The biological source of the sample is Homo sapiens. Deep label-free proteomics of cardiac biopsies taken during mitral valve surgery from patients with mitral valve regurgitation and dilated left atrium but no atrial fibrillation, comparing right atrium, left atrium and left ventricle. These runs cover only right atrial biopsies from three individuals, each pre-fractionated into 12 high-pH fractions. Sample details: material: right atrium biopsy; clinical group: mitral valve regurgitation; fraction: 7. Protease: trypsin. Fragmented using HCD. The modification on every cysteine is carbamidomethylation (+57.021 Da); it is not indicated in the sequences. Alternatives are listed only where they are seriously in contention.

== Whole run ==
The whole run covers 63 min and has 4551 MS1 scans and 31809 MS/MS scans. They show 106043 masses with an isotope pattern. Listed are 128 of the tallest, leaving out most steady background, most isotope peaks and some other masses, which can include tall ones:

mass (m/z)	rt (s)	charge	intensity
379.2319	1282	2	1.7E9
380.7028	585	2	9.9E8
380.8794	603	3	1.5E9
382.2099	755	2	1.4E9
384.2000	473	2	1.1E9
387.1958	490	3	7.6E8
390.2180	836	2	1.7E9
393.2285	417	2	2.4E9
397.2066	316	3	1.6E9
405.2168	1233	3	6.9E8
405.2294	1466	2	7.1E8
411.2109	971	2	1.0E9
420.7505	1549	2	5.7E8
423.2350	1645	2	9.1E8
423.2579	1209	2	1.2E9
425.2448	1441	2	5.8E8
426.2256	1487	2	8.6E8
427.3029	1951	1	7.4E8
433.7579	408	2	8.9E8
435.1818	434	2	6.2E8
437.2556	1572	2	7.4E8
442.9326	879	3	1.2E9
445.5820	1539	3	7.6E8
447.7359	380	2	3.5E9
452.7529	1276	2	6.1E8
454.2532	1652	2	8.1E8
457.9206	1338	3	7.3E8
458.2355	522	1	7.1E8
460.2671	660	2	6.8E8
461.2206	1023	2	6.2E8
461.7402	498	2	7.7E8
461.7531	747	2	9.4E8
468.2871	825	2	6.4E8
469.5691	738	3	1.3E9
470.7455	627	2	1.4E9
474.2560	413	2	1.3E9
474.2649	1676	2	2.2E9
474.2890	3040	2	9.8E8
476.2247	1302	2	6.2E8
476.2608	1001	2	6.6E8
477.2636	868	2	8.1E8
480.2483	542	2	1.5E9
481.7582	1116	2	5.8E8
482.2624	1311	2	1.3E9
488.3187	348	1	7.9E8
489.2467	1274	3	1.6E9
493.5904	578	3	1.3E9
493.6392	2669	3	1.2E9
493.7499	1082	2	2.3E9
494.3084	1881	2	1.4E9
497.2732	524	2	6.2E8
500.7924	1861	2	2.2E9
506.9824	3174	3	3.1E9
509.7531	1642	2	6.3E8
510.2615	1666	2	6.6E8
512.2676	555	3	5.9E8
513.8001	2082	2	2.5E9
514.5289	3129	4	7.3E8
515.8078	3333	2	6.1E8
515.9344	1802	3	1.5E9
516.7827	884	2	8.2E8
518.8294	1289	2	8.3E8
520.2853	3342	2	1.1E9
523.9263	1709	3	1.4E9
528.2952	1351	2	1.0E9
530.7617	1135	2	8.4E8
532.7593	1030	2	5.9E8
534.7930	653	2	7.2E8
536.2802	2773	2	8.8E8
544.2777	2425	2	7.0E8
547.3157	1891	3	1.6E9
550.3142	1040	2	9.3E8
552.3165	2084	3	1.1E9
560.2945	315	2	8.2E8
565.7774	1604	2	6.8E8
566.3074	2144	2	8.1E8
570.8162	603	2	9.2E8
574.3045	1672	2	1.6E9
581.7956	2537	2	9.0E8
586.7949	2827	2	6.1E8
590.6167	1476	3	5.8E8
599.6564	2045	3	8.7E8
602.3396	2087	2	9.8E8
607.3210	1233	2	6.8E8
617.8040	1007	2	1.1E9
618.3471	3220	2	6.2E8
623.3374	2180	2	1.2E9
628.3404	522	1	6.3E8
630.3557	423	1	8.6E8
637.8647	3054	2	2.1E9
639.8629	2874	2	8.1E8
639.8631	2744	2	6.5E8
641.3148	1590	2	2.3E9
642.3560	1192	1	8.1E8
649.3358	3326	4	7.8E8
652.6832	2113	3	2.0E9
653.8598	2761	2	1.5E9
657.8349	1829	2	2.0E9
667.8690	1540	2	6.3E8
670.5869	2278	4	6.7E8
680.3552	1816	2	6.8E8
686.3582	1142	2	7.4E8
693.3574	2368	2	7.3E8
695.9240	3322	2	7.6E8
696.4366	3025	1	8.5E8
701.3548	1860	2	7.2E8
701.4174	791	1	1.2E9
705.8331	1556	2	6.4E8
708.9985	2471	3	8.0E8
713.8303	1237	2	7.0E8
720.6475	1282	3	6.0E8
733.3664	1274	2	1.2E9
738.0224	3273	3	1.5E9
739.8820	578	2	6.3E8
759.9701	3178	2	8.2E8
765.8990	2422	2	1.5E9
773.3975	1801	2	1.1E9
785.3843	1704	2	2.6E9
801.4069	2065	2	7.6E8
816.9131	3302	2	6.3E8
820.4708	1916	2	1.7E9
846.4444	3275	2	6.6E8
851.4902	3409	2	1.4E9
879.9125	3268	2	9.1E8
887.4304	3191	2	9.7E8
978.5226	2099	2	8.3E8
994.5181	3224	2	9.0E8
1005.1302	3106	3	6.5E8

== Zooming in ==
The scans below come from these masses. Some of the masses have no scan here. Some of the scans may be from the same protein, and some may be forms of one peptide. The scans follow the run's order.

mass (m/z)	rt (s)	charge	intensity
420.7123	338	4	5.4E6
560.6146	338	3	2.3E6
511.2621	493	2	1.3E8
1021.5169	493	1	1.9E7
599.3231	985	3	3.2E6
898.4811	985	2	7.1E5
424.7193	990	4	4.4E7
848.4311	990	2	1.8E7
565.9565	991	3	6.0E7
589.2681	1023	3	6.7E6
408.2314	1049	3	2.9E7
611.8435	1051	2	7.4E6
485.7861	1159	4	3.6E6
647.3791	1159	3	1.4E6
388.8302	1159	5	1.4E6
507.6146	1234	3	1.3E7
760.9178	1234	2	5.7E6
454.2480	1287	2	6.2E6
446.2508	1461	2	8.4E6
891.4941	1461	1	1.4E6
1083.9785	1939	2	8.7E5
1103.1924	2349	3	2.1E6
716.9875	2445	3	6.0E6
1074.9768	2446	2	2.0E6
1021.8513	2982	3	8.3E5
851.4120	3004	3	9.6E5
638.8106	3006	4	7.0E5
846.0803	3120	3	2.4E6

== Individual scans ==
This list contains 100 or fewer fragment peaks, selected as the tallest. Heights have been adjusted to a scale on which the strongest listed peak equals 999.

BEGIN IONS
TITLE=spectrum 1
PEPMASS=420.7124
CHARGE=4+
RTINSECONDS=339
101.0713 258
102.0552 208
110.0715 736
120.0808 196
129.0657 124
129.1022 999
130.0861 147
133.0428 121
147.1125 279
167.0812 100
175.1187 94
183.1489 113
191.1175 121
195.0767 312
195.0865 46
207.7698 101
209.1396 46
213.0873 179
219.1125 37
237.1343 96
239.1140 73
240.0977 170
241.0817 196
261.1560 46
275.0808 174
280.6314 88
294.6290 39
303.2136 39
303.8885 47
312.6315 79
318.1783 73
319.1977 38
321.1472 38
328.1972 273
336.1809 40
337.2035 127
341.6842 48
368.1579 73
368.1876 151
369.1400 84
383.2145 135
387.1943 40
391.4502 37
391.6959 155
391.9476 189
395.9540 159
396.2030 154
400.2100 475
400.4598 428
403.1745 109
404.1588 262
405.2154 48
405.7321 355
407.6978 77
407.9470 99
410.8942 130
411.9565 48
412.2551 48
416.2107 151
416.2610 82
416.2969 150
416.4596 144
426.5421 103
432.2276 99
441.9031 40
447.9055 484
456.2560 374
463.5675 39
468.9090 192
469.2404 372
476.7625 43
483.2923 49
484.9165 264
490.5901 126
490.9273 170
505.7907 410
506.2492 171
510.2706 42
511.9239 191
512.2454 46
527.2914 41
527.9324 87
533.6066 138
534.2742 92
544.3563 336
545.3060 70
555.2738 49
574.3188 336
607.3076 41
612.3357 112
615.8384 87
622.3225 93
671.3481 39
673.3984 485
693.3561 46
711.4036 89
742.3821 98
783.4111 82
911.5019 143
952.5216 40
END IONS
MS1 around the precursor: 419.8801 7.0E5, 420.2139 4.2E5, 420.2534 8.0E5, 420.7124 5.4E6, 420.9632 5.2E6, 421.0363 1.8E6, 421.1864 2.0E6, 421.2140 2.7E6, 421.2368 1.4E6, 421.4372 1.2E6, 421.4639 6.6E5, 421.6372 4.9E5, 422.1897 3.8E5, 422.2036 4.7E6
Peptide call: QEQM[Oxidation]HVTHEQIRK
Confidence in the match: very strong, 99%
Protein: Titin (TTN, Q8WZ42)
Explained peaks: 101.07 is a1 | 102.06 is immonium E | 110.07 is immonium H | 129.10 is y1-H2O | 130.09 is y1-NH3 | 147.11 is y1 | 240.10 is b2-H2O | 241.08 is b2-NH3 | 303.21 is y2 | 328.20 is y5-H2O²⁺ | 337.20 is y5²⁺ | 368.16 is b3-H2O | 369.14 is b3-NH3 | 383.21 is y9³⁺ | 405.73 is y6²⁺ | 416.21 is precursor-H2O⁴⁺ | 416.30 is y3 | 416.46 is precursor-NH3⁴⁺ | 432.23 is y10³⁺ | 456.26 is y7²⁺ | 505.79 is y8²⁺ | 527.29 is internal EQIR | 544.36 is y4 | 574.32 is y9²⁺ | 673.40 is y5 | 911.50 is y7
Likely interfering peptide: KVEAPPAK [z=2] - 412.26 is y4 | 483.29 is y5 | 612.34 is y6 | 711.40 is y7

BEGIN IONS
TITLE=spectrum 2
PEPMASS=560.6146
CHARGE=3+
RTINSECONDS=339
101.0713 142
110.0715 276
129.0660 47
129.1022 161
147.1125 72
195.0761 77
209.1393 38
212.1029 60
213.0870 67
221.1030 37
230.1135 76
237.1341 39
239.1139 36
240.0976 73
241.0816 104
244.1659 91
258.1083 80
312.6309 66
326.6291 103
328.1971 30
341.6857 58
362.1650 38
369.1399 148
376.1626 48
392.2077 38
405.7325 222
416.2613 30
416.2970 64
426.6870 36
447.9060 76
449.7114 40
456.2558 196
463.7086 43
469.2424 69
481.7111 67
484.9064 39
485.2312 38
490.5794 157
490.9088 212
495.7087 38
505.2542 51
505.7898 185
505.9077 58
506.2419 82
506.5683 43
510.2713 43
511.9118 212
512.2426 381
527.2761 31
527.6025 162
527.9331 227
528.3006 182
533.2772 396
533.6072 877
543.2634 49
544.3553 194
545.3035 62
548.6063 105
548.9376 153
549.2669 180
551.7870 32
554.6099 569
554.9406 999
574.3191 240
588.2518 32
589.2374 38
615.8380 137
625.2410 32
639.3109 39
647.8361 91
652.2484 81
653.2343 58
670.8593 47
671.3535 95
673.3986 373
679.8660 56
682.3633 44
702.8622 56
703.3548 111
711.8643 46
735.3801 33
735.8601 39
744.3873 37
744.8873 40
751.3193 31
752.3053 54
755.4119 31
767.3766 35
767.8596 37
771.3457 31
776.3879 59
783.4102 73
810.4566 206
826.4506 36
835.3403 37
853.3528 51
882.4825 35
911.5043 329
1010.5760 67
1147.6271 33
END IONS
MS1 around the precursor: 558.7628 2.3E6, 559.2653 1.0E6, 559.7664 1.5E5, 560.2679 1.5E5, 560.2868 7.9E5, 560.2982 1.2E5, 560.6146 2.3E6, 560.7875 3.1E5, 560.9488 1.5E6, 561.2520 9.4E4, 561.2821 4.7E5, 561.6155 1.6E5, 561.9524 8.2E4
Same neutral mass as scan 1, in a different charge state and at about the same time. The peaks in common include scan 1's y3, y4, y5, y6²⁺, y7, y7²⁺, y8²⁺ and y9²⁺.
Peptide call: QEQM[Oxidation]HVTHEQIRK
Confidence in the match: very strong, 99%
Protein: Titin (TTN, Q8WZ42)
Explained peaks: 101.07 is a1 | 110.07 is immonium H | 129.10 is y1-H2O | 147.11 is y1 | 209.14 is internal HV-CO | 221.10 is internal TH-H2O | 230.11 is a2 | 237.13 is internal HV | 239.11 is internal TH | 240.10 is b2-H2O | 241.08 is b2-NH3 | 258.11 is b2 | 326.63 is b5-H2O²⁺ | 328.20 is y5-H2O²⁺ | 369.14 is b3-NH3 | 376.16 is b6-H2O²⁺ | 405.73 is y6²⁺ | 416.30 is y3 | 426.69 is b7-H2O²⁺ | 456.26 is y7²⁺ | 495.71 is b8-NH3²⁺ | 505.79 is y8²⁺ | 544.36 is y4 | 554.61 is precursor-H2O³⁺ | 554.94 is precursor-NH3³⁺ | 574.32 is y9²⁺ | 615.84 is y10-CH4SO²⁺ | 647.84 is y10²⁺ | 652.25 is b5-H2O | 653.23 is b5-NH3 | 673.40 is y5 | 679.87 is y11-CH4SO²⁺ | 702.86 is y11-H2O²⁺ | 703.35 is y11-NH3²⁺ | 711.86 is y11²⁺ | 744.39 is y12-CH4SO²⁺ | 744.89 is y12-CH4SO²⁺+i | 751.32 is b6-H2O | 752.31 is b6-NH3 | 776.39 is y12²⁺ | 810.46 is y6 | 853.35 is b7-NH3 | 911.50 is y7 | 1010.58 is y8 | 1147.63 is y9

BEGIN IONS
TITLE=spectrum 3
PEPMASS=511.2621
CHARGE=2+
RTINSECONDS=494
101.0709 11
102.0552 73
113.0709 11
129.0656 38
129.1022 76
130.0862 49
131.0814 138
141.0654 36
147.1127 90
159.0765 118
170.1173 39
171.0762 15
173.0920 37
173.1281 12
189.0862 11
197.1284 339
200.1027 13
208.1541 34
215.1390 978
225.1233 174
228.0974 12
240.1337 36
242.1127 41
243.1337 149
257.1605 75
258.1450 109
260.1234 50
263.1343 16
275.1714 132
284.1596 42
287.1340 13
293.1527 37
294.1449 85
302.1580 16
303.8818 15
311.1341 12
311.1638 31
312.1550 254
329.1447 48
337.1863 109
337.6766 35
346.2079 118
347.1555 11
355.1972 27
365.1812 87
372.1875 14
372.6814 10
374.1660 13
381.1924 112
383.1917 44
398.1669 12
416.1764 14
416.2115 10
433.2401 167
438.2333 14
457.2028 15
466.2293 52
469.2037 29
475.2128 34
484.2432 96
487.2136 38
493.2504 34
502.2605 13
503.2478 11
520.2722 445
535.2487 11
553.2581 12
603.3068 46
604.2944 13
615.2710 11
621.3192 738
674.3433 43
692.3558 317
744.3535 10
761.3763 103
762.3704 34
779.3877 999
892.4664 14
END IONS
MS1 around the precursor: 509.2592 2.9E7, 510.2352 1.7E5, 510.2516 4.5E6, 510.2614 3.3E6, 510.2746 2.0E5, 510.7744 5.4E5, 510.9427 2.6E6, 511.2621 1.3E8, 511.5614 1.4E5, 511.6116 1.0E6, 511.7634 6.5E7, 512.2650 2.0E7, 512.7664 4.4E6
Peptide call: ELSATSSAQK
Confidence in the match: very strong, 99%
Protein: Titin (TTN, Q8WZ42)
Explained peaks: 101.07 is immonium Q | 102.06 is a1 | 129.10 is y1-H2O | 130.09 is y1-NH3 | 131.08 is internal SA-CO | 141.07 is internal SA-H2O | 147.11 is y1 | 159.08 is internal SA | 171.08 is internal TS-H2O | 173.09 is internal AT | 189.09 is internal TS | 200.10 is internal AQ | 215.14 is a2 | 225.12 is b2-H2O | 242.11 is internal SAT-H2O | 243.13 is b2 | 257.16 is y2-H2O | 258.15 is y2-NH3 | 260.12 is internal SAT | 275.17 is y2 | 287.13 is internal SAQ | 302.16 is y6-H2O²⁺ | 311.16 is y6²⁺ | 312.16 is b3-H2O | 337.68 is y7-H2O²⁺ | 346.21 is y3 | 347.16 is internal SATS | 374.17 is internal SSAQ | 381.19 is y8-H2O²⁺ | 383.19 is b4-H2O | 416.21 is y4-NH3 | 433.24 is y4 | 484.24 is b5-H2O | 503.25 is y5-NH3 | 520.27 is y5 | 603.31 is y6-H2O | 604.29 is y6-NH3 | 621.32 is y6 | 674.34 is y7-H2O | 692.36 is y7 | 761.38 is y8-H2O | 779.39 is y8 | 892.47 is y9

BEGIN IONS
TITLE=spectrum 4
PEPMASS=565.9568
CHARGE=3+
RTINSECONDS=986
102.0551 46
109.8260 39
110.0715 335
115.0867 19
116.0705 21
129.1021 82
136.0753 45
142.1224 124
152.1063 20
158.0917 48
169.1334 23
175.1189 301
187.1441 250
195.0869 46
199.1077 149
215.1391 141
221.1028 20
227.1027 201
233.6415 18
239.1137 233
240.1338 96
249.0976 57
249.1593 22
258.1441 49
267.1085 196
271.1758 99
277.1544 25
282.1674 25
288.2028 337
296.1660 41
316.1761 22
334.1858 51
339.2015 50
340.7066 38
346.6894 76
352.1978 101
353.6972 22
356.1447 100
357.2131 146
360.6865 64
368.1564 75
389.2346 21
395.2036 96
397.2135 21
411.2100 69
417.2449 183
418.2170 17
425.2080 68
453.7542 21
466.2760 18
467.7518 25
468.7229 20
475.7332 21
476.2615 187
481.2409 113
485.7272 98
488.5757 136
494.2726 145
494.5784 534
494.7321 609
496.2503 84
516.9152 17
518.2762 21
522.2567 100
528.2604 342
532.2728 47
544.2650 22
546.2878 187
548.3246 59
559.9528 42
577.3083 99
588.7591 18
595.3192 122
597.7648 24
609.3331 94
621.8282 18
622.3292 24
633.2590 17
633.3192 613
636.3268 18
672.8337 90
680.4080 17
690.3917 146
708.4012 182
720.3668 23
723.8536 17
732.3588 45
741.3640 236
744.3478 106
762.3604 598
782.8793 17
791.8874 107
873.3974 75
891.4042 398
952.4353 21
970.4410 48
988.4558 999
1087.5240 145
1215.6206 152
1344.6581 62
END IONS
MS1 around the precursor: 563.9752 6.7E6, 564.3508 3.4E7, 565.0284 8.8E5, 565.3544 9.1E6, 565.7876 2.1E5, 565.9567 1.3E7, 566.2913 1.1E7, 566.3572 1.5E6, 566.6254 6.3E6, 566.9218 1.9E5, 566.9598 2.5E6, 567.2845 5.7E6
Peptide call: ITHEKVPEESEELR
Confidence in the match: very strong, 99%
Protein: Titin (TTN, Q8WZ42)
Explained peaks: 102.06 is immonium E | 110.07 is immonium H | 158.09 is y1-NH3 | 175.12 is y1 | 187.14 is a2 | 199.11 is internal PE-CO | 215.14 is b2 | 221.10 is internal TH-H2O | 227.10 is internal PE | 239.11 is internal TH | 240.13 is internal EK-H2O | 249.10 is internal HE-H2O | 258.14 is internal EK | 267.11 is internal HE | 271.18 is y2-NH3 | 288.20 is y2 | 296.17 is b5-H2O²⁺ | 334.19 is b3-H2O | 339.20 is internal EKV-H2O | 352.20 is b3 | 356.14 is internal PEE | 357.21 is internal EKV | 368.16 is internal THE | 395.20 is internal HEK | 417.24 is y3 | 467.75 is b8²⁺ | 481.24 is b4 | 485.73 is y8-H2O²⁺ | 494.27 is internal HEKV | 494.58 is y12³⁺ | 494.73 is y8²⁺ | 496.25 is internal THEK | 528.26 is y13³⁺ | 532.27 is b9²⁺ | 544.27 is y9²⁺ | 546.29 is y4 | 559.95 is precursor-H2O³⁺ | 609.33 is b5 | 633.32 is y5 | 672.83 is y11²⁺ | 680.41 is a6 | 690.39 is b6-H2O | 708.40 is b6 | 732.36 is y12-H2O²⁺ | 741.36 is y12²⁺ | 744.35 is y6-H2O | 762.36 is y6 | 782.88 is y13-H2O²⁺ | 791.89 is y13²⁺ | 873.40 is y7-H2O | 891.40 is y7 | 970.44 is y8-H2O | 988.46 is y8 | 1087.52 is y9 | 1215.62 is y10 | 1344.66 is y11

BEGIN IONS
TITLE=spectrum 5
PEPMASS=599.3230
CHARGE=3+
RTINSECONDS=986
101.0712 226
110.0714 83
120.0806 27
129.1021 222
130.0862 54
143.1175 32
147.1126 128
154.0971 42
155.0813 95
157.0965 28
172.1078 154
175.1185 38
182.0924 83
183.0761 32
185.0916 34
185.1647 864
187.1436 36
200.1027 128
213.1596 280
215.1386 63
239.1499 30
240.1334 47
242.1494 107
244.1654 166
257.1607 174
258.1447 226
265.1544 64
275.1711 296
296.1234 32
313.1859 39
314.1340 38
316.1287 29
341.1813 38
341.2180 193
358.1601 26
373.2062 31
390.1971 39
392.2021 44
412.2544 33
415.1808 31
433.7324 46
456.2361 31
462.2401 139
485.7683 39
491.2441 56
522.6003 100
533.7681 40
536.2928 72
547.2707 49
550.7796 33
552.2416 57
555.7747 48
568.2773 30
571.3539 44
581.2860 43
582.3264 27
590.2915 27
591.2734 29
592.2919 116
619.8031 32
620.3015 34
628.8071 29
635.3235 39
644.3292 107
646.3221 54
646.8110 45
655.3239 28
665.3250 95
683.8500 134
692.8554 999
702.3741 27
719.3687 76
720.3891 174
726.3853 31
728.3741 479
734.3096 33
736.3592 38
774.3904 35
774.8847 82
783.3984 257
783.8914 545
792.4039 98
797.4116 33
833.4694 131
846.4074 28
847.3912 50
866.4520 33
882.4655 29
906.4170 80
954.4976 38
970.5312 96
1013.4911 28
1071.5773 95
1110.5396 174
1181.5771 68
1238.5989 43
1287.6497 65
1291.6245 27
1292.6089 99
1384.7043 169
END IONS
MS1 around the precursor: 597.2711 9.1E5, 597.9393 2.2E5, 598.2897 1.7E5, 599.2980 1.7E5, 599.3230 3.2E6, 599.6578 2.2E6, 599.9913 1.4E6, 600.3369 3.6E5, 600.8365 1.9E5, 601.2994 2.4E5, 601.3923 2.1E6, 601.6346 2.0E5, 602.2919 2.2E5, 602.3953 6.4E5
Peptide call: VIQAPSETHIKTTDQK
Confidence in the match: very strong, 99%
Protein: Titin (TTN, Q8WZ42)
Explained peaks: 101.07 is immonium Q | 110.07 is immonium H | 129.10 is y1-H2O | 130.09 is y1-NH3 | 147.11 is y1 | 157.10 is internal PS-CO | 172.11 is internal QA-CO | 185.09 is internal PS | 185.16 is a2 | 200.10 is internal QA | 213.16 is b2 | 242.15 is internal IQ | 257.16 is y2-H2O | 258.14 is y2-NH3 | 275.17 is y2 | 296.12 is internal PSE-H2O | 313.19 is internal IQA | 314.13 is internal PSE | 341.22 is b3 | 390.20 is y3 | 412.25 is b4 | 415.18 is internal PSET | 485.77 is y8²⁺ | 491.24 is y4 | 536.29 is y9²⁺ | 552.24 is internal PSETH | 592.29 is y5 | 635.32 is y11-H2O²⁺ | 644.33 is y11²⁺ | 665.33 is internal PSETHI | 683.85 is y12-H2O²⁺ | 692.86 is y12²⁺ | 702.37 is y6-H2O | 719.37 is y13-H2O²⁺ | 720.39 is y6 | 728.37 is y13²⁺ | 783.40 is y14-H2O²⁺ | 783.89 is y14-NH3²⁺ | 792.40 is y14²⁺ | 833.47 is y7 | 970.53 is y8 | 1071.58 is y9 | 1287.65 is y11 | 1384.70 is y12

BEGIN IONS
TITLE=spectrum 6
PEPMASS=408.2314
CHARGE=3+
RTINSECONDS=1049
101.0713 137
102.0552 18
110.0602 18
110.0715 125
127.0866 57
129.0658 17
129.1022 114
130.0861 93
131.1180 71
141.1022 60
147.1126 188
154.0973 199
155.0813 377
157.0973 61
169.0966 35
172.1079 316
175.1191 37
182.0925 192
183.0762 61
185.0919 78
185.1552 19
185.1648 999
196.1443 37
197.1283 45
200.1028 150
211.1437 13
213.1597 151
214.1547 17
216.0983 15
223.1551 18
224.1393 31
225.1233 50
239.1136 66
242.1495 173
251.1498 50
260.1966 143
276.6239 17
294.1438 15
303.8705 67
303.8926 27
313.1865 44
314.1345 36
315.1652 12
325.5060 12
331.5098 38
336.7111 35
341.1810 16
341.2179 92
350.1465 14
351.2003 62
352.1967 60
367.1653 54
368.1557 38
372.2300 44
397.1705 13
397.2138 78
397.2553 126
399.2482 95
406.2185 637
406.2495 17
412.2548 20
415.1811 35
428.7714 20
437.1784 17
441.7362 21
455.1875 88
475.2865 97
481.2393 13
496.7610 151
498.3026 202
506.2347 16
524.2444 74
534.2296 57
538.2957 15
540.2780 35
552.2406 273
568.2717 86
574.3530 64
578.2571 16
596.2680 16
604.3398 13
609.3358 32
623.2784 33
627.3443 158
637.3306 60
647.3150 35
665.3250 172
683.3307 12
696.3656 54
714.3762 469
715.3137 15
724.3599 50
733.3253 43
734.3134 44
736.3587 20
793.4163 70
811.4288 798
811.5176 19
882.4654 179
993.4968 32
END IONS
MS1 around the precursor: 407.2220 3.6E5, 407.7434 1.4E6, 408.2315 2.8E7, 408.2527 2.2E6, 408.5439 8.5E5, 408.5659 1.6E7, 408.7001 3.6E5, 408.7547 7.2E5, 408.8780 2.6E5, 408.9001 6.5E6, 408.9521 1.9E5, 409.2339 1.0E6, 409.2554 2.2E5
Relative to scan 5, the neutral mass is about 573.27 Da lighter. Recurring here: that scan's b2, b3, b4 and y1. Moved by the same mass: scan 5's y7 to 260.20 (y2 here), y8 to 397.26 (y3 here), y9 to 498.30 (y4 here), y11 to 714.38 (y6 here), y12 to 811.43 (y7 here).
Peptide call: VIQAPSETHIK
Confidence in the match: very strong, 99%
Protein: Titin (TTN, Q8WZ42)
Explained peaks: 101.07 is immonium Q | 102.06 is immonium E | 110.07 is immonium H | 129.10 is y1-H2O | 130.09 is y1-NH3 | 141.10 is internal AP-CO | 147.11 is y1 | 157.10 is internal PS-CO | 169.10 is internal AP | 172.11 is internal QA-CO | 185.09 is internal PS | 185.16 is a2 | 200.10 is internal QA | 213.16 is b2 | 214.15 is internal IQ-CO | 223.16 is internal HI-CO | 239.11 is internal TH | 242.15 is internal IQ | 251.15 is internal HI | 260.20 is y2 | 313.19 is internal IQA | 314.13 is internal PSE | 341.22 is b3 | 350.15 is internal ETH-H2O | 352.20 is internal THI | 368.16 is internal ETH | 397.21 is y7-H2O²⁺ | 397.26 is y3 | 406.22 is y7²⁺ | 412.25 is b4 | 415.18 is internal PSET | 441.74 is y8²⁺ | 455.19 is internal SETH | 481.24 is internal ETHI | 496.76 is y9-H2O²⁺ | 498.30 is y4 | 552.24 is internal PSETH | 609.34 is y5-H2O | 627.34 is y5 | 665.33 is internal PSETHI | 696.37 is y6-H2O | 714.38 is y6 | 793.42 is y7-H2O | 811.43 is y7 | 882.47 is y8 | 993.50 is y9-NH3

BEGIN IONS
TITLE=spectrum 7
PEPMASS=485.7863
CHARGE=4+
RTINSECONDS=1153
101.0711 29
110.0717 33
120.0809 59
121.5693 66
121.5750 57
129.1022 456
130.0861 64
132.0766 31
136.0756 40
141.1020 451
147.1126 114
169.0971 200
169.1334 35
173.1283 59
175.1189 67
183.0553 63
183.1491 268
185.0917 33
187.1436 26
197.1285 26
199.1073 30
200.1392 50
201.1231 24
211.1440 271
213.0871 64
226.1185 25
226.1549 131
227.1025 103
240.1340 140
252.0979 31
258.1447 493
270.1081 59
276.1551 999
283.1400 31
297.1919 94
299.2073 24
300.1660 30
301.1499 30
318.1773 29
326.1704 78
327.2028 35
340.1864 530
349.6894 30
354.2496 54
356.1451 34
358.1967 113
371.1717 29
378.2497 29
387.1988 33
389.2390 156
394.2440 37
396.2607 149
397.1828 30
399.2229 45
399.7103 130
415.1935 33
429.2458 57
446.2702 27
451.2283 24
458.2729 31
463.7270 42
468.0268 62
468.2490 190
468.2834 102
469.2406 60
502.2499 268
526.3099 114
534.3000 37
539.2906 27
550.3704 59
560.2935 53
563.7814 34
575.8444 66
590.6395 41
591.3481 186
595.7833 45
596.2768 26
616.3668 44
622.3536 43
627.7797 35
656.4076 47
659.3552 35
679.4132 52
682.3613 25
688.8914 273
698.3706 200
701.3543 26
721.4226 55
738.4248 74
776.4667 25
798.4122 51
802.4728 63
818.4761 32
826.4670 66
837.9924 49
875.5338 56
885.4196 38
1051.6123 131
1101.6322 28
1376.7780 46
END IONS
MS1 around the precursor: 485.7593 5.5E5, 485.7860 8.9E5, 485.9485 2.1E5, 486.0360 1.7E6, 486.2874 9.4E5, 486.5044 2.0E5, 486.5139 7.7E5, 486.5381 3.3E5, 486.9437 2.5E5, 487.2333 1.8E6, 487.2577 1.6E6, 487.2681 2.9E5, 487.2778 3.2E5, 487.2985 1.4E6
Peptide call: APPAKVPEVPKKPVPEEK
Confidence in the match: very strong, 99%
Protein: a variant or close relative of Titin (TTN, Q8WZ42)
Explained peaks: 129.10 is y1-H2O | 130.09 is y1-NH3 | 141.10 is a2 | 147.11 is y1 | 169.10 is b2 | 169.13 is internal VP-CO | 197.13 is internal VP | 199.11 is internal PE-CO | 200.14 is internal AK | 226.15 is internal PK | 227.10 is internal PE | 258.14 is y2-H2O | 276.16 is y2 | 297.19 is internal PAK | 299.21 is internal AKV | 326.17 is internal VPE | 349.69 is y6²⁺ | 354.25 is internal PKK | 356.15 is internal PEE | 394.24 is internal PPAK | 396.26 is internal PAKV | 468.03 is y17⁴⁺ | 502.25 is y4 | 526.31 is y9²⁺ | 550.37 is internal PKKPV | 575.84 is y10²⁺ | 591.35 is y16³⁺ | 622.35 is internal PAKVPE | 679.41 is internal PEVPKK | 688.89 is y12²⁺ | 698.37 is y6 | 738.42 is y13²⁺ | 802.47 is y14²⁺ | 826.47 is y7 | 837.99 is y15²⁺ | 1051.61 is y9 | 1376.78 is y12

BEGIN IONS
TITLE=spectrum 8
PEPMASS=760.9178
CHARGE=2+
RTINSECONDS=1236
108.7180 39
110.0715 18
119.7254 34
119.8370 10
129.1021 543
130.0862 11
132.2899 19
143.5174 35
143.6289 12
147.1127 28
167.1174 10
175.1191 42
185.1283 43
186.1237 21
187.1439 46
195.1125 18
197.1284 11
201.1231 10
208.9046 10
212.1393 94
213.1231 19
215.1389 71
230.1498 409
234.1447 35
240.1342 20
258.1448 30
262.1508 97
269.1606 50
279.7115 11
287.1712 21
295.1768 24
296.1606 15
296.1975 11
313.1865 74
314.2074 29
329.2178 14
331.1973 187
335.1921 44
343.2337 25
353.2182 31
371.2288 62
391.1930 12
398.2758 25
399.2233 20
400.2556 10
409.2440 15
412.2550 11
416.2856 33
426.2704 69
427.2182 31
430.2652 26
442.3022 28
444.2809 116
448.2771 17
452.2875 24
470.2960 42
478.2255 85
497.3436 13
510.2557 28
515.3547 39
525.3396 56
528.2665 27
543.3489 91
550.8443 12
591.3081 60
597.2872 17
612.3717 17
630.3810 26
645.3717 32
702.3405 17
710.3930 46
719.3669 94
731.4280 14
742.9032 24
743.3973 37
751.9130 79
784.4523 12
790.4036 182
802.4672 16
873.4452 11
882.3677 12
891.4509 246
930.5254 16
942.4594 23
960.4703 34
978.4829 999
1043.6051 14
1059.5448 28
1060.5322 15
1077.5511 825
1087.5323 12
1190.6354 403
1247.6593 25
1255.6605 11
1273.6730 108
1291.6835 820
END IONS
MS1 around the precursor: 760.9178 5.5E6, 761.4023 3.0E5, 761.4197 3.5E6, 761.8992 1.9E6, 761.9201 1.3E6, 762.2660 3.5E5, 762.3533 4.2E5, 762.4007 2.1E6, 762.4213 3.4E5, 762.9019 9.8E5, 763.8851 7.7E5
Peptide call: TKTIVSTAQISESR
Confidence in the match: very strong, 99%
Protein: Titin (TTN, Q8WZ42)
Explained peaks: 175.12 is y1 | 187.14 is internal TI-CO | 197.13 is internal TI-H2O | 201.12 is internal IS | 212.14 is b2-H2O | 213.12 is b2-NH3 | 215.14 is internal TI | 230.15 is b2 | 262.15 is y2 | 296.20 is internal TIV-H2O | 313.19 is b3-H2O | 314.21 is internal TIV | 331.20 is b3 | 343.23 is internal KTI | 391.19 is y3 | 416.29 is a4 | 426.27 is b4-H2O | 442.30 is internal KTIV | 444.28 is b4 | 478.23 is y4 | 515.35 is a5 | 525.34 is b5-H2O | 543.35 is b5 | 591.31 is y5 | 612.37 is b6-H2O | 630.38 is b6 | 702.34 is y6-NH3 | 710.39 is y13²⁺ | 719.37 is y6 | 731.43 is b7 | 751.91 is precursor-H2O²⁺ | 784.45 is b8-H2O | 790.40 is y7 | 802.47 is b8 | 873.45 is y8-H2O | 891.45 is y8 | 930.53 is b9 | 960.47 is y9-H2O | 978.48 is y9 | 1043.61 is b10 | 1059.54 is y10-H2O | 1060.53 is y10-NH3 | 1077.55 is y10 | 1190.64 is y11 | 1273.67 is y12-H2O | 1291.68 is y12

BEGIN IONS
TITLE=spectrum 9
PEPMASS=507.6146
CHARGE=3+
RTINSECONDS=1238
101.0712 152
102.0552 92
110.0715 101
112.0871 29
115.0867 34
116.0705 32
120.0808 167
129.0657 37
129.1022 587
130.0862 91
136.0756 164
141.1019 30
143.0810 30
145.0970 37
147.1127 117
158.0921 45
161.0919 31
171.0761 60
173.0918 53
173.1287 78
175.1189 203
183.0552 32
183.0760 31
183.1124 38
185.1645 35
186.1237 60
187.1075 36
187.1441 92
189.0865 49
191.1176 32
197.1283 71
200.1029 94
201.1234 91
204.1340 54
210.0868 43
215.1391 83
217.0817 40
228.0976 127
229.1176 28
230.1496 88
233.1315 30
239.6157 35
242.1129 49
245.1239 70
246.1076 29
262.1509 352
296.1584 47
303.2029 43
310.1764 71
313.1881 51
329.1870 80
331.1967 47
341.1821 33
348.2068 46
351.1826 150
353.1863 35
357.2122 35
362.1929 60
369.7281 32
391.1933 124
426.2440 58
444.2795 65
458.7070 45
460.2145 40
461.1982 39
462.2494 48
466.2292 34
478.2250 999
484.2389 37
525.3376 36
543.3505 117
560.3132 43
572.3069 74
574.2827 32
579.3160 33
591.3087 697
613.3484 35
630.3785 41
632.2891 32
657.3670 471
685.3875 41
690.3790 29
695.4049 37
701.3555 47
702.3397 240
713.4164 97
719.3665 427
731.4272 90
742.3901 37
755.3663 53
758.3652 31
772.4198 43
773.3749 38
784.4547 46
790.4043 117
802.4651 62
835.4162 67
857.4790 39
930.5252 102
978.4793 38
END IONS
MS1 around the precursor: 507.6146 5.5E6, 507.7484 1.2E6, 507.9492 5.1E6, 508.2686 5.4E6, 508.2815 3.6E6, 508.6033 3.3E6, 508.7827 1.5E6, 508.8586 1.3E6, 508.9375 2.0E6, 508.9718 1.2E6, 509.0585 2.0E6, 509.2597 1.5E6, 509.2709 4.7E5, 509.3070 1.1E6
The same neutral mass as scan 8, in a different charge state and at about the same time. Recurring here: that scan's y1, y2, y3, y4, y5, y6, y7 and y9.
Peptide call: TKTIVSTAQISESR
Confidence in the match: very strong, 98%
Protein: Titin (TTN, Q8WZ42)
Explained peaks: 101.07 is immonium Q | 102.06 is immonium E | 112.09 is immonium R-NH3 | 145.10 is internal TA-CO | 158.09 is y1-NH3 | 161.09 is internal ST-CO | 171.08 is internal ST-H2O | 173.09 is internal TA | 173.13 is internal IS-CO | 175.12 is y1 | 183.11 is internal IS-H2O | 187.11 is internal VS | 187.14 is internal TI-CO | 189.09 is internal ST | 197.13 is internal TI-H2O | 200.10 is internal AQ | 201.12 is internal IS | 215.14 is internal TI | 217.08 is internal SE | 230.15 is b2 | 239.62 is y4²⁺ | 245.12 is y2-NH3 | 262.15 is y2 | 296.16 is y5²⁺ | 303.20 is a3 | 313.19 is b3-H2O | 331.20 is b3 | 351.18 is y6-H2O²⁺ | 357.21 is b7-H2O²⁺ | 391.19 is y3 | 444.28 is b4 | 460.21 is y4-H2O | 461.20 is y4-NH3 | 478.23 is y4 | 525.34 is b5-H2O | 543.35 is b5 | 574.28 is y5-NH3 | 591.31 is y5 | 613.35 is b6-NH3 | 630.38 is b6 | 701.36 is y6-H2O | 702.34 is y6-NH3 | 713.42 is b7-H2O | 719.37 is y6 | 731.43 is b7 | 773.37 is y7-NH3 | 784.45 is b8-H2O | 790.40 is y7 | 802.47 is b8 | 930.53 is b9 | 978.48 is y9

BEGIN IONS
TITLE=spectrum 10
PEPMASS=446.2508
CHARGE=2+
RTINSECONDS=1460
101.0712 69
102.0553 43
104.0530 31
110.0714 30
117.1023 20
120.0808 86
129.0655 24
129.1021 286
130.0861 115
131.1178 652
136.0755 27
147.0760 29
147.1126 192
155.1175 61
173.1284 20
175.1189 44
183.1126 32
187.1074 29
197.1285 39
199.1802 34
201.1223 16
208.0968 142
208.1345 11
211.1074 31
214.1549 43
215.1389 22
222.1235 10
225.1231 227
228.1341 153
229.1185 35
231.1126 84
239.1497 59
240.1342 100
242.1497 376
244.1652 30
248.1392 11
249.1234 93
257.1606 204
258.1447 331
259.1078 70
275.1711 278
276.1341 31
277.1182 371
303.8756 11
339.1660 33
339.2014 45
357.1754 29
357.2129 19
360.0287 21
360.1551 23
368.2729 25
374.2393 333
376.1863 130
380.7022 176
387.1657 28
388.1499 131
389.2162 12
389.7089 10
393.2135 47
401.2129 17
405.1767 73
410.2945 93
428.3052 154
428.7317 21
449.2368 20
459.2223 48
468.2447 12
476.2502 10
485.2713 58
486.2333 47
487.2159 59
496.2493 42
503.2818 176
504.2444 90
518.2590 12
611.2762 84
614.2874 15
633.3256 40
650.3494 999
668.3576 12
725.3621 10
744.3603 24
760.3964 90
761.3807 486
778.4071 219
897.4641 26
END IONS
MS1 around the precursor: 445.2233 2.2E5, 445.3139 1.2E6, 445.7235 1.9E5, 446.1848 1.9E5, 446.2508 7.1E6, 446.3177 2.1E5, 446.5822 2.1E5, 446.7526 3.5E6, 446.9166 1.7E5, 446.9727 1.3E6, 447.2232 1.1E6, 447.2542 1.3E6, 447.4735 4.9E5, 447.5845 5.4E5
Peptide call: LQFEVQK
Confidence in the match: strong, 95%
Protein: Titin (TTN, Q8WZ42)
Explained peaks: 101.07 is immonium Q | 102.06 is immonium E | 120.08 is immonium F | 129.10 is y1-H2O | 130.09 is y1-NH3 | 147.11 is y1 | 201.12 is internal EV-CO | 211.11 is internal EV-H2O | 214.15 is a2 | 225.12 is b2-NH3 | 228.13 is internal VQ | 229.12 is internal EV | 242.15 is b2 | 248.14 is internal QF-CO | 249.12 is internal FE-CO | 257.16 is y2-H2O | 258.14 is y2-NH3 | 259.11 is internal FE-H2O | 275.17 is y2 | 276.13 is internal QF | 277.12 is internal FE | 339.17 is internal EVQ-H2O | 357.18 is internal EVQ | 357.21 is y3-NH3 | 374.24 is y3 | 376.19 is internal FEV | 380.70 is y6-H2O²⁺ | 387.17 is internal QFE-H2O | 389.22 is b3 | 389.71 is y6²⁺ | 405.18 is internal QFE | 485.27 is y4-H2O | 503.28 is y4 | 504.24 is internal QFEV | 518.26 is b4 | 633.33 is y5-NH3 | 650.35 is y5 | 760.40 is y6-H2O | 761.38 is y6-NH3 | 778.41 is y6

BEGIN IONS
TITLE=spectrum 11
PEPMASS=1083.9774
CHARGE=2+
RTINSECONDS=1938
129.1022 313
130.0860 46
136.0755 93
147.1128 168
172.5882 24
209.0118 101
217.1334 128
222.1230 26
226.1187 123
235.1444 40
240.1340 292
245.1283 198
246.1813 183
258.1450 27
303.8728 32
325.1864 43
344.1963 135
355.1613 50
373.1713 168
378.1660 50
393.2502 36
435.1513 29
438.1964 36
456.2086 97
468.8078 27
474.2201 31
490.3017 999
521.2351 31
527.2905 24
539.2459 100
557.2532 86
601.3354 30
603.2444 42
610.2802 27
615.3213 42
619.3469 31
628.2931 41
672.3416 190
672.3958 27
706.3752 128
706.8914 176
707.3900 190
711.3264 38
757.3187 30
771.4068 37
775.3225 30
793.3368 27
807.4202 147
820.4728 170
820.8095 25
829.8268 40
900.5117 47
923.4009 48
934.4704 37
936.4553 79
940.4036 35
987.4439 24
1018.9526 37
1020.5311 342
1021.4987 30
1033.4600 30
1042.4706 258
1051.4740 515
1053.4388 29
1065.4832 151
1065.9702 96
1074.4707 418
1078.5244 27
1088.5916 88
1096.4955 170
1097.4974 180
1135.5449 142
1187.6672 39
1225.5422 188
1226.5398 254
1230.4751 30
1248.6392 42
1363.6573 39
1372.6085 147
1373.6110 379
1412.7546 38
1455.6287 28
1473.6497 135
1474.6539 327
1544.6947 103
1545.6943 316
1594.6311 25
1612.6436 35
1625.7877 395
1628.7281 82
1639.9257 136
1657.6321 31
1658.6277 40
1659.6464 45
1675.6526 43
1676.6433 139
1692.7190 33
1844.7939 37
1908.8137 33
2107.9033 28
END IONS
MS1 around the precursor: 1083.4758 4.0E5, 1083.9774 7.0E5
Peptide call: EKDTM[Oxidation]ATFECETSEPFVK as its M+2 isotope
Confidence in the match: very strong, 99%
Protein: Titin (TTN, Q8WZ42)
Explained peaks: 129.10 is y1-H2O | 130.09 is y1-NH3 | 147.11 is y1 | 240.13 is b2-H2O | 246.18 is y2 | 258.15 is b2 | 344.20 is internal PFV | 355.16 is b3-H2O | 373.17 is b3 | 378.17 is internal TFE | 393.25 is y3 | 435.15 is internal DTM[Oxidation]A | 456.21 is b4-H2O | 474.22 is b4 | 490.30 is y4 | 557.25 is b5-CH4SO | 601.34 is y5-H2O | 603.24 is b5-H2O | 619.35 is y5 | 628.29 is b6-CH4SO | 706.38 is y6 | 775.32 is b7-H2O | 793.34 is b7 | 807.42 is y7 | 940.40 is b8 | 1074.47 is precursor-NH3²⁺ | 1096.50 is y9 | 1097.50 is y9+i | 1225.54 is y10 | 1226.54 is y10+i | 1372.61 is y11 | 1373.61 is y11+i | 1455.63 is y12-H2O | 1473.65 is y12 | 1474.65 is y12+i | 1544.69 is y13 | 1545.69 is y13+i | 1657.63 is b14-H2O | 1658.63 is b14-NH3 | 1675.65 is b14 | 1676.64 is b14+i

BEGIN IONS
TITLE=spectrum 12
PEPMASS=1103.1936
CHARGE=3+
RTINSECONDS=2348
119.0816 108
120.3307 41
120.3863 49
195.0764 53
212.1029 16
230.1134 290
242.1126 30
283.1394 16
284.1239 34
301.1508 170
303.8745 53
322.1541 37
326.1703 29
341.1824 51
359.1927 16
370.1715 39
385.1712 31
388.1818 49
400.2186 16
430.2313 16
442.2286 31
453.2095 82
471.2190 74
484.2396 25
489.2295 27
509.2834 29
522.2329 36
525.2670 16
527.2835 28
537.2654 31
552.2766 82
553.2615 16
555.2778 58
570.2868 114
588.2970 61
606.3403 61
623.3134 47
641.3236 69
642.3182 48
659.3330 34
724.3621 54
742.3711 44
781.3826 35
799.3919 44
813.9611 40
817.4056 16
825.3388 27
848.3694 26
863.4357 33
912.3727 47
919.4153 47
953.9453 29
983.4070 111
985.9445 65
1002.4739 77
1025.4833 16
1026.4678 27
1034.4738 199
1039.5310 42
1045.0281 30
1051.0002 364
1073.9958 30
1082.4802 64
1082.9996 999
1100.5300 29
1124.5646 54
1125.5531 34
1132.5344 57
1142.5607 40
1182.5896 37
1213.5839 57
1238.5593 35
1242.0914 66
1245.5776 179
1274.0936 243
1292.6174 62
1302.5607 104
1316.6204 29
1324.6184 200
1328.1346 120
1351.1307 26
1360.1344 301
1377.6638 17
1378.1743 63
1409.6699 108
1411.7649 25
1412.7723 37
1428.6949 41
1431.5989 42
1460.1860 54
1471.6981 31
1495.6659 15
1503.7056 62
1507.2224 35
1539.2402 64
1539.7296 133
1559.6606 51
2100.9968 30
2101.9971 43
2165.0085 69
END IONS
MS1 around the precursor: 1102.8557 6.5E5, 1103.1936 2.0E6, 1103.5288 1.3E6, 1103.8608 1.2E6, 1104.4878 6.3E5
Peptide call: TQASTVATGPEVPPPWKQEGYVASSSEAEM[Oxidation]R as its M+1 isotope
Confidence in the match: very strong, 99%
Protein: Titin (TTN, Q8WZ42)
Explained peaks: 212.10 is b2-H2O | 230.11 is b2 | 283.14 is b3-H2O | 284.12 is b3-NH3 | 301.15 is b3 | 322.15 is y2 | 326.17 is internal PEV | 359.19 is internal ASTV | 370.17 is b4-H2O | 385.17 is internal TGPE | 388.18 is b4 | 471.22 is b5-H2O | 489.23 is b5 | 509.28 is internal PPWK | 522.23 is y4 | 570.29 is b6-H2O | 588.30 is b6 | 606.34 is internal PPPWK | 641.32 is b7-H2O | 659.33 is b7 | 742.37 is b8-H2O | 799.39 is b9-H2O | 817.41 is b9 | 825.34 is y7 | 848.37 is y8-CH4SO | 912.37 is y8 | 919.42 is y9-CH4SO | 953.95 is y17-CH4SO²⁺ | 983.41 is y9 | 985.94 is y17²⁺ | 1002.47 is y18-CH4SO²⁺ | 1025.48 is b11-H2O | 1026.47 is b11-NH3 | 1034.47 is y18²⁺ | 1051.00 is y19-CH4SO²⁺ | 1074.00 is y19-H2O²⁺ | 1082.48 is y10 | 1083.00 is y19²⁺ | 1100.53 is y20-CH4SO²⁺ | 1124.56 is b12-H2O | 1132.53 is y20²⁺ | 1142.56 is b12 | 1213.58 is y22-CH4SO²⁺ | 1238.56 is y12-CH4SO | 1242.09 is y23-CH4SO²⁺ | 1245.58 is y22²⁺ | 1274.09 is y23²⁺ | 1292.62 is y24-CH4SO²⁺ | 1302.56 is y12 | 1324.62 is y24²⁺ | 1328.13 is y25-CH4SO²⁺ | 1351.13 is y25-H2O²⁺ | 1360.13 is y25²⁺ | 1377.66 is y26-CH4SO²⁺ | 1378.17 is y26-CH4SO²⁺+i | 1409.67 is y26²⁺ | 1428.69 is b28²⁺ | 1431.60 is y13 | 1460.19 is y27²⁺ | 1495.67 is y14-CH4SO | 1503.71 is y28²⁺ | 1507.22 is y29-CH4SO²⁺ | 1539.24 is y29²⁺ | 1539.73 is y29²⁺+i | 1559.66 is y14 | 2101.00 is y19-CH4SO | 2102.00 is y19-CH4SO+i | 2165.01 is y19

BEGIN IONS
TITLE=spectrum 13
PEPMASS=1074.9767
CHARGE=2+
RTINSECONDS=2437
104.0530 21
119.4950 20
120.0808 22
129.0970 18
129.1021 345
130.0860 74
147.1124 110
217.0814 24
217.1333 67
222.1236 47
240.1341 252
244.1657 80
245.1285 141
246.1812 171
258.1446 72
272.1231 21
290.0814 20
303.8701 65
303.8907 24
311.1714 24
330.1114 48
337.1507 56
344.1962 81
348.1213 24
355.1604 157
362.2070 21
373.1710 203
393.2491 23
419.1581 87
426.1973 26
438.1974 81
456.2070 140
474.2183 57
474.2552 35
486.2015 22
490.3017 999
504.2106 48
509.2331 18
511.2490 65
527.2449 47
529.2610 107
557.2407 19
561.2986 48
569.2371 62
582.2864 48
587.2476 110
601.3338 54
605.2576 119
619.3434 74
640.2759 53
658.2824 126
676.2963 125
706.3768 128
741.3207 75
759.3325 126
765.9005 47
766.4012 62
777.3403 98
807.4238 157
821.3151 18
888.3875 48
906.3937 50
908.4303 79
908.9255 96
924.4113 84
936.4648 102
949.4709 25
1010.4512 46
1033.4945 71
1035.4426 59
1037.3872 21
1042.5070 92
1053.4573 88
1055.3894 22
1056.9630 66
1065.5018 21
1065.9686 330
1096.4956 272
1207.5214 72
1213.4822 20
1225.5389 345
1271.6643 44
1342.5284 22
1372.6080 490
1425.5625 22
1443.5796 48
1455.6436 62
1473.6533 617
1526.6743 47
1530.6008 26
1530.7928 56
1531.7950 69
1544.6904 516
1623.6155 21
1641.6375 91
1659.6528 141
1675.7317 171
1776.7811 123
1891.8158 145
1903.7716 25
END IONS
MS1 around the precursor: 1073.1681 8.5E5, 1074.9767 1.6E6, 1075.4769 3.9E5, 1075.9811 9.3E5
Peptide call: EKDTMATFECETSEPFVK
Confidence in the match: very strong, 99%
Protein: Titin (TTN, Q8WZ42)
Explained peaks: 104.05 is immonium M | 120.08 is immonium F | 129.10 is y1-H2O | 130.09 is y1-NH3 | 147.11 is y1 | 217.08 is internal DT | 217.13 is internal PF-CO | 240.13 is b2-H2O | 245.13 is internal PF | 246.18 is y2 | 258.14 is b2 | 290.08 is internal EC | 330.11 is internal DTM-H2O | 344.20 is internal PFV | 348.12 is internal DTM | 355.16 is b3-H2O | 373.17 is b3 | 393.25 is y3 | 419.16 is internal DTMA | 456.21 is b4-H2O | 474.22 is b4 | 490.30 is y4 | 587.25 is b5-H2O | 601.33 is y5-H2O | 605.26 is b5 | 619.34 is y5 | 658.28 is b6-H2O | 676.30 is b6 | 706.38 is y6 | 759.33 is b7-H2O | 777.34 is b7 | 807.42 is y7 | 821.32 is b14-H2O²⁺ | 906.39 is b8-H2O | 924.41 is b8 | 936.46 is y8 | 1010.45 is y17²⁺ | 1035.44 is b9-H2O | 1053.46 is b9 | 1065.97 is precursor-H2O²⁺ | 1096.50 is y9 | 1207.52 is y10-H2O | 1213.48 is b10 | 1225.54 is y10 | 1342.53 is b11 | 1372.61 is y11 | 1425.56 is b12-H2O | 1443.58 is b12 | 1455.64 is y12-H2O | 1473.65 is y12 | 1526.67 is y13-H2O | 1530.60 is b13 | 1544.69 is y13 | 1641.64 is b14-H2O | 1659.65 is b14 | 1675.73 is y14 | 1776.78 is y15 | 1891.82 is y16 | 1903.77 is b16

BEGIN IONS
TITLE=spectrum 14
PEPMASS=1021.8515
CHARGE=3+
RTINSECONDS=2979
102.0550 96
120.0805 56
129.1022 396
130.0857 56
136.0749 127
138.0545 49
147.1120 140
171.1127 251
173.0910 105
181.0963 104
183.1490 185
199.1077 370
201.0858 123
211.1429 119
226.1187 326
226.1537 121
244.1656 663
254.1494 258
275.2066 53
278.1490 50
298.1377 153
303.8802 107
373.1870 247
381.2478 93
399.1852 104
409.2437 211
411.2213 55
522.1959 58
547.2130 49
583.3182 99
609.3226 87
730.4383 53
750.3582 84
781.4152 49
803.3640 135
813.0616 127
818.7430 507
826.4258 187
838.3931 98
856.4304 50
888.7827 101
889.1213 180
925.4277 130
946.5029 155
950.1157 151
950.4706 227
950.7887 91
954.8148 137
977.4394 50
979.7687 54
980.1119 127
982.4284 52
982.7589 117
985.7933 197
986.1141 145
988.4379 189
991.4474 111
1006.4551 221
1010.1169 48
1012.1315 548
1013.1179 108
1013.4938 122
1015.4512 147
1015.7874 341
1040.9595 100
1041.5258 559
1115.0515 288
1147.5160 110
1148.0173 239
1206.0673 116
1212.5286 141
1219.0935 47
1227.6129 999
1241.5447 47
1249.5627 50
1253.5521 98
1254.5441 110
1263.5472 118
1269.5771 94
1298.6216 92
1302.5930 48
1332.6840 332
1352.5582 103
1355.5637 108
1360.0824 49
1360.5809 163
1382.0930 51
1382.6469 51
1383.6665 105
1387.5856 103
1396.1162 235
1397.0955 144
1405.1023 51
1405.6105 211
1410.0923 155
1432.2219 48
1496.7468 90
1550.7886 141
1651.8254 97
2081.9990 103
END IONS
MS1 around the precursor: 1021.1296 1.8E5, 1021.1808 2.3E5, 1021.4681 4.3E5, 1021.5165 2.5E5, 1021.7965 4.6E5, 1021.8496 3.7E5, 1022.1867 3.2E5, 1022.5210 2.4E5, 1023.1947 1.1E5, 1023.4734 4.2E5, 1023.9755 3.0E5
Peptide call: AEPTPLPQFPFADTPDTYKSEAGVEVKK as its M+1 isotope
Confidence in the match: strong, 90%
Protein: Titin (TTN, Q8WZ42)
Explained peaks: 102.06 is immonium E | 120.08 is immonium F | 129.10 is y1-H2O | 130.09 is y1-NH3 | 136.07 is immonium Y | 147.11 is y1 | 173.09 is a2 | 201.09 is b2 | 275.21 is y2 | 298.14 is b3 | 373.19 is internal PQF | 399.19 is b4 | 409.24 is internal PTPL | 583.32 is internal PLPQF | 609.32 is b6 | 730.44 is y7 | 826.43 is y15²⁺ | 946.50 is y9 | 954.81 is y26³⁺ | 1041.53 is y19²⁺ | 1115.05 is y20²⁺ | 1219.09 is y22-NH3²⁺ | 1227.61 is y22²⁺ | 1332.68 is y24²⁺ | 1550.79 is y14 | 1651.83 is y15 | 2082.00 is y19

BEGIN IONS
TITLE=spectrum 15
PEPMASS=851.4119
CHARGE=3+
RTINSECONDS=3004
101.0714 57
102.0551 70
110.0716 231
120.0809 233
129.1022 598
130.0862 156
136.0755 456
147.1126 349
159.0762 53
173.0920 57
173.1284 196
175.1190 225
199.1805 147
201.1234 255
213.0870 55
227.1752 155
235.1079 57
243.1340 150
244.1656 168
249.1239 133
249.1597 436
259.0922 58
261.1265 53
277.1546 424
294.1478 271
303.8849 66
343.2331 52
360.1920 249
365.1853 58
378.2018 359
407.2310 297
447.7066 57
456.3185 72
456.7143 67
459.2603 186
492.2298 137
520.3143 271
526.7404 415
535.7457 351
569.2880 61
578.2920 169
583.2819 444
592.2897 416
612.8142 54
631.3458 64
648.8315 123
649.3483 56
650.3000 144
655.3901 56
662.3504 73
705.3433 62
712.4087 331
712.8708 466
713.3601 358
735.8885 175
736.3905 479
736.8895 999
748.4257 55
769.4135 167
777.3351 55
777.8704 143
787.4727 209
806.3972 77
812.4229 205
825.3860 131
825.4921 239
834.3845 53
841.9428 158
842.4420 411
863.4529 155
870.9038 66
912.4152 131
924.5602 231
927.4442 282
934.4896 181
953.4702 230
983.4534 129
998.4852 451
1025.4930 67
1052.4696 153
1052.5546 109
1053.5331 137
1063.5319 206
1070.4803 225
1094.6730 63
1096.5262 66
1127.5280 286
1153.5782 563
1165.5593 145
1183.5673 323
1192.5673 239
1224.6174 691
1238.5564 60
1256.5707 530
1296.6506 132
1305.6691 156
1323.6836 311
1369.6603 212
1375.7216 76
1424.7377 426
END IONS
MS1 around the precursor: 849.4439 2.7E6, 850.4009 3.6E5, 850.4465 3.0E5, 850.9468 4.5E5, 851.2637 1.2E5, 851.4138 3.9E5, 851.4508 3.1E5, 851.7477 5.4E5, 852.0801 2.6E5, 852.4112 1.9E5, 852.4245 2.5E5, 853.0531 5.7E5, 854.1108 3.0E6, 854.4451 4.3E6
Peptide call: NKHGETSASASLLEEADYELLM[Oxidation]K
Confidence in the match: very strong, 99%
Protein: Titin (TTN, Q8WZ42)
Explained peaks: 102.06 is immonium E | 110.07 is immonium H | 129.10 is y1-H2O | 130.09 is y1-NH3 | 136.08 is immonium Y | 147.11 is y1 | 294.15 is y2 | 343.23 is y3-CH4SO | 407.23 is y3 | 447.71 is b9-H2O²⁺ | 456.32 is y4-CH4SO | 456.71 is b9²⁺ | 492.23 is b10²⁺ | 520.31 is y4 | 526.74 is b11-H2O²⁺ | 535.75 is b11²⁺ | 583.28 is b12-H2O²⁺ | 592.29 is b12²⁺ | 631.35 is y5-H2O | 648.83 is b13²⁺ | 748.43 is y6-CH4SO | 777.87 is b15²⁺ | 812.42 is y6 | 825.39 is b8 | 863.45 is y7-CH4SO | 870.90 is b17²⁺ | 912.42 is b9 | 927.44 is y7 | 934.49 is y8-CH4SO | 983.45 is b10 | 998.49 is y8 | 1052.47 is b11-H2O | 1063.53 is y9-CH4SO | 1070.48 is b11 | 1127.53 is y9 | 1165.56 is b12-H2O | 1183.57 is b12 | 1192.57 is y10-CH4SO | 1238.56 is y10-H2O | 1256.57 is y10 | 1296.65 is b13 | 1369.66 is y11

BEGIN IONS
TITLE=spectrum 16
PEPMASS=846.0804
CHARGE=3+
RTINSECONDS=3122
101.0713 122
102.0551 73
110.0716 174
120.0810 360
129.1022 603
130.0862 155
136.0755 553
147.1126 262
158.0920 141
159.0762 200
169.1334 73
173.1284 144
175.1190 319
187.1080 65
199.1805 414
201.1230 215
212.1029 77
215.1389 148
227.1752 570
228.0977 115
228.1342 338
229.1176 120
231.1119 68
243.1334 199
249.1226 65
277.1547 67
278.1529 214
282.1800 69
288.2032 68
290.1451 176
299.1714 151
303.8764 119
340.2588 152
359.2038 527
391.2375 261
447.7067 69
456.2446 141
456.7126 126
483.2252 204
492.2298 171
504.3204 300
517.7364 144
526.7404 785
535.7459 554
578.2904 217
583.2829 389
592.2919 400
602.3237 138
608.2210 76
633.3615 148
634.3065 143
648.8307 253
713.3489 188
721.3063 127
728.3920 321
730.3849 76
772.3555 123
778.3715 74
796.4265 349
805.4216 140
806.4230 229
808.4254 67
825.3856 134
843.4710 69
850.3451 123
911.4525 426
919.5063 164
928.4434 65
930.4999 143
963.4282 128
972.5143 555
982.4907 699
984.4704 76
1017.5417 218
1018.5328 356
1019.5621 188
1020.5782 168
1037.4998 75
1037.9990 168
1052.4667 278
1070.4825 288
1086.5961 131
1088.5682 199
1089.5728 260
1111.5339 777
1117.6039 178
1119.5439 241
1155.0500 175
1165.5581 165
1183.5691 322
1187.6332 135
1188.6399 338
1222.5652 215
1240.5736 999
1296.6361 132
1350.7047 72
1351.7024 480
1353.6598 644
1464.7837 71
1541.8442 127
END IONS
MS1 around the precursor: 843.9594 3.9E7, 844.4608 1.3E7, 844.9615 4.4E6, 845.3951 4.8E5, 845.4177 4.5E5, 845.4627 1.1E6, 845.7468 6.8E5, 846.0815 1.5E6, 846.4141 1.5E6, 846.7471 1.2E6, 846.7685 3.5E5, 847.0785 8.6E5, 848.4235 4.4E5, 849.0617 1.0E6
Compared with scan 15, the neutral mass is about 15.99 Da lighter. Shared peaks include scan 15's b9²⁺, b10²⁺, b11, b11²⁺, b12, b12²⁺, b13²⁺ and y1. Shifted by that mass: that scan's y2 to 278.15, y3 to 391.24, y4 to 504.32, y6 to 796.43, y7 to 911.45.
Peptide call: NKHGETSASASLLEEADYELLMK
Confidence in the match: very strong, 99%
Protein: Titin (TTN, Q8WZ42)
Explained peaks: 102.06 is immonium E | 110.07 is immonium H | 129.10 is y1-H2O | 130.09 is y1-NH3 | 136.08 is immonium Y | 147.11 is y1 | 159.08 is internal SA | 173.13 is internal SL-CO | 199.18 is internal LL-CO | 201.12 is internal SL | 215.14 is internal LE-CO | 227.18 is internal LL | 243.13 is internal LE | 278.15 is y2 | 391.24 is y3 | 447.71 is b9-H2O²⁺ | 456.71 is b9²⁺ | 483.23 is b10-H2O²⁺ | 492.23 is b10²⁺ | 504.32 is y4 | 526.74 is b11-H2O²⁺ | 535.75 is b11²⁺ | 583.28 is b12-H2O²⁺ | 592.29 is b12²⁺ | 633.36 is y5 | 648.83 is b13²⁺ | 713.35 is b14²⁺ | 796.43 is y6 | 825.39 is b8 | 911.45 is y7 | 982.49 is y8 | 1052.47 is b11-H2O | 1070.48 is b11 | 1111.53 is y9 | 1165.56 is b12-H2O | 1183.57 is b12 | 1222.57 is y10-H2O | 1240.57 is y10 | 1353.66 is y11

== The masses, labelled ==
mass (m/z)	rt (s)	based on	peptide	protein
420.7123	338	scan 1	QEQM[Oxidation]HVTHEQIRK	TTN
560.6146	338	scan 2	QEQM[Oxidation]HVTHEQIRK	TTN
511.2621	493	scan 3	ELSATSSAQK	TTN
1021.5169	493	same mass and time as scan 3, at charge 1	ELSATSSAQK	TTN
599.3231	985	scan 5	VIQAPSETHIKTTDQK	TTN
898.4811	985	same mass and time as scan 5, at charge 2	VIQAPSETHIKTTDQK	TTN
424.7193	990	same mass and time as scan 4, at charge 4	ITHEKVPEESEELR	TTN
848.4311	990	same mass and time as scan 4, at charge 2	ITHEKVPEESEELR	TTN
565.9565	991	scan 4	ITHEKVPEESEELR	TTN
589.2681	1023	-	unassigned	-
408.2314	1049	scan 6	VIQAPSETHIK	TTN
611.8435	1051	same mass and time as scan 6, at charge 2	VIQAPSETHIK	TTN
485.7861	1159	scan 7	APPAKVPEVPKKPVPEEK	a variant or close relative of TTN
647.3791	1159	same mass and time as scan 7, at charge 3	APPAKVPEVPKKPVPEEK	a variant or close relative of TTN
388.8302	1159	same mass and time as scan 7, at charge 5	APPAKVPEVPKKPVPEEK	a variant or close relative of TTN
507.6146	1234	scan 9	TKTIVSTAQISESR	TTN
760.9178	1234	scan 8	TKTIVSTAQISESR	TTN
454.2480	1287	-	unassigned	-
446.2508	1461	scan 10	LQFEVQK	TTN
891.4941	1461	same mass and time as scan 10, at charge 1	LQFEVQK	TTN
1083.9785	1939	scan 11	EKDTM[Oxidation]ATFECETSEPFVK as its M+2 isotope	TTN
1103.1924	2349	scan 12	TQASTVATGPEVPPPWKQEGYVASSSEAEM[Oxidation]R as its M+1 isotope	TTN
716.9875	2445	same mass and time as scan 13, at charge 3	EKDTMATFECETSEPFVK	TTN
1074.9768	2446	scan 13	EKDTMATFECETSEPFVK	TTN
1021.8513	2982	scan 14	AEPTPLPQFPFADTPDTYKSEAGVEVKK as its M+1 isotope	TTN
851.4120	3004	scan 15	NKHGETSASASLLEEADYELLM[Oxidation]K	TTN
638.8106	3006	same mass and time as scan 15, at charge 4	NKHGETSASASLLEEADYELLM[Oxidation]K	TTN
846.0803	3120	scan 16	NKHGETSASASLLEEADYELLMK	TTN

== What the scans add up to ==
- Scans 1, 2, 3, 4, 5, 6, 7, 8, 9, 10, 11, 12, 13, 14, 15 and 16: 12 peptides of Titin (TTN, Q8WZ42) or of its close relatives.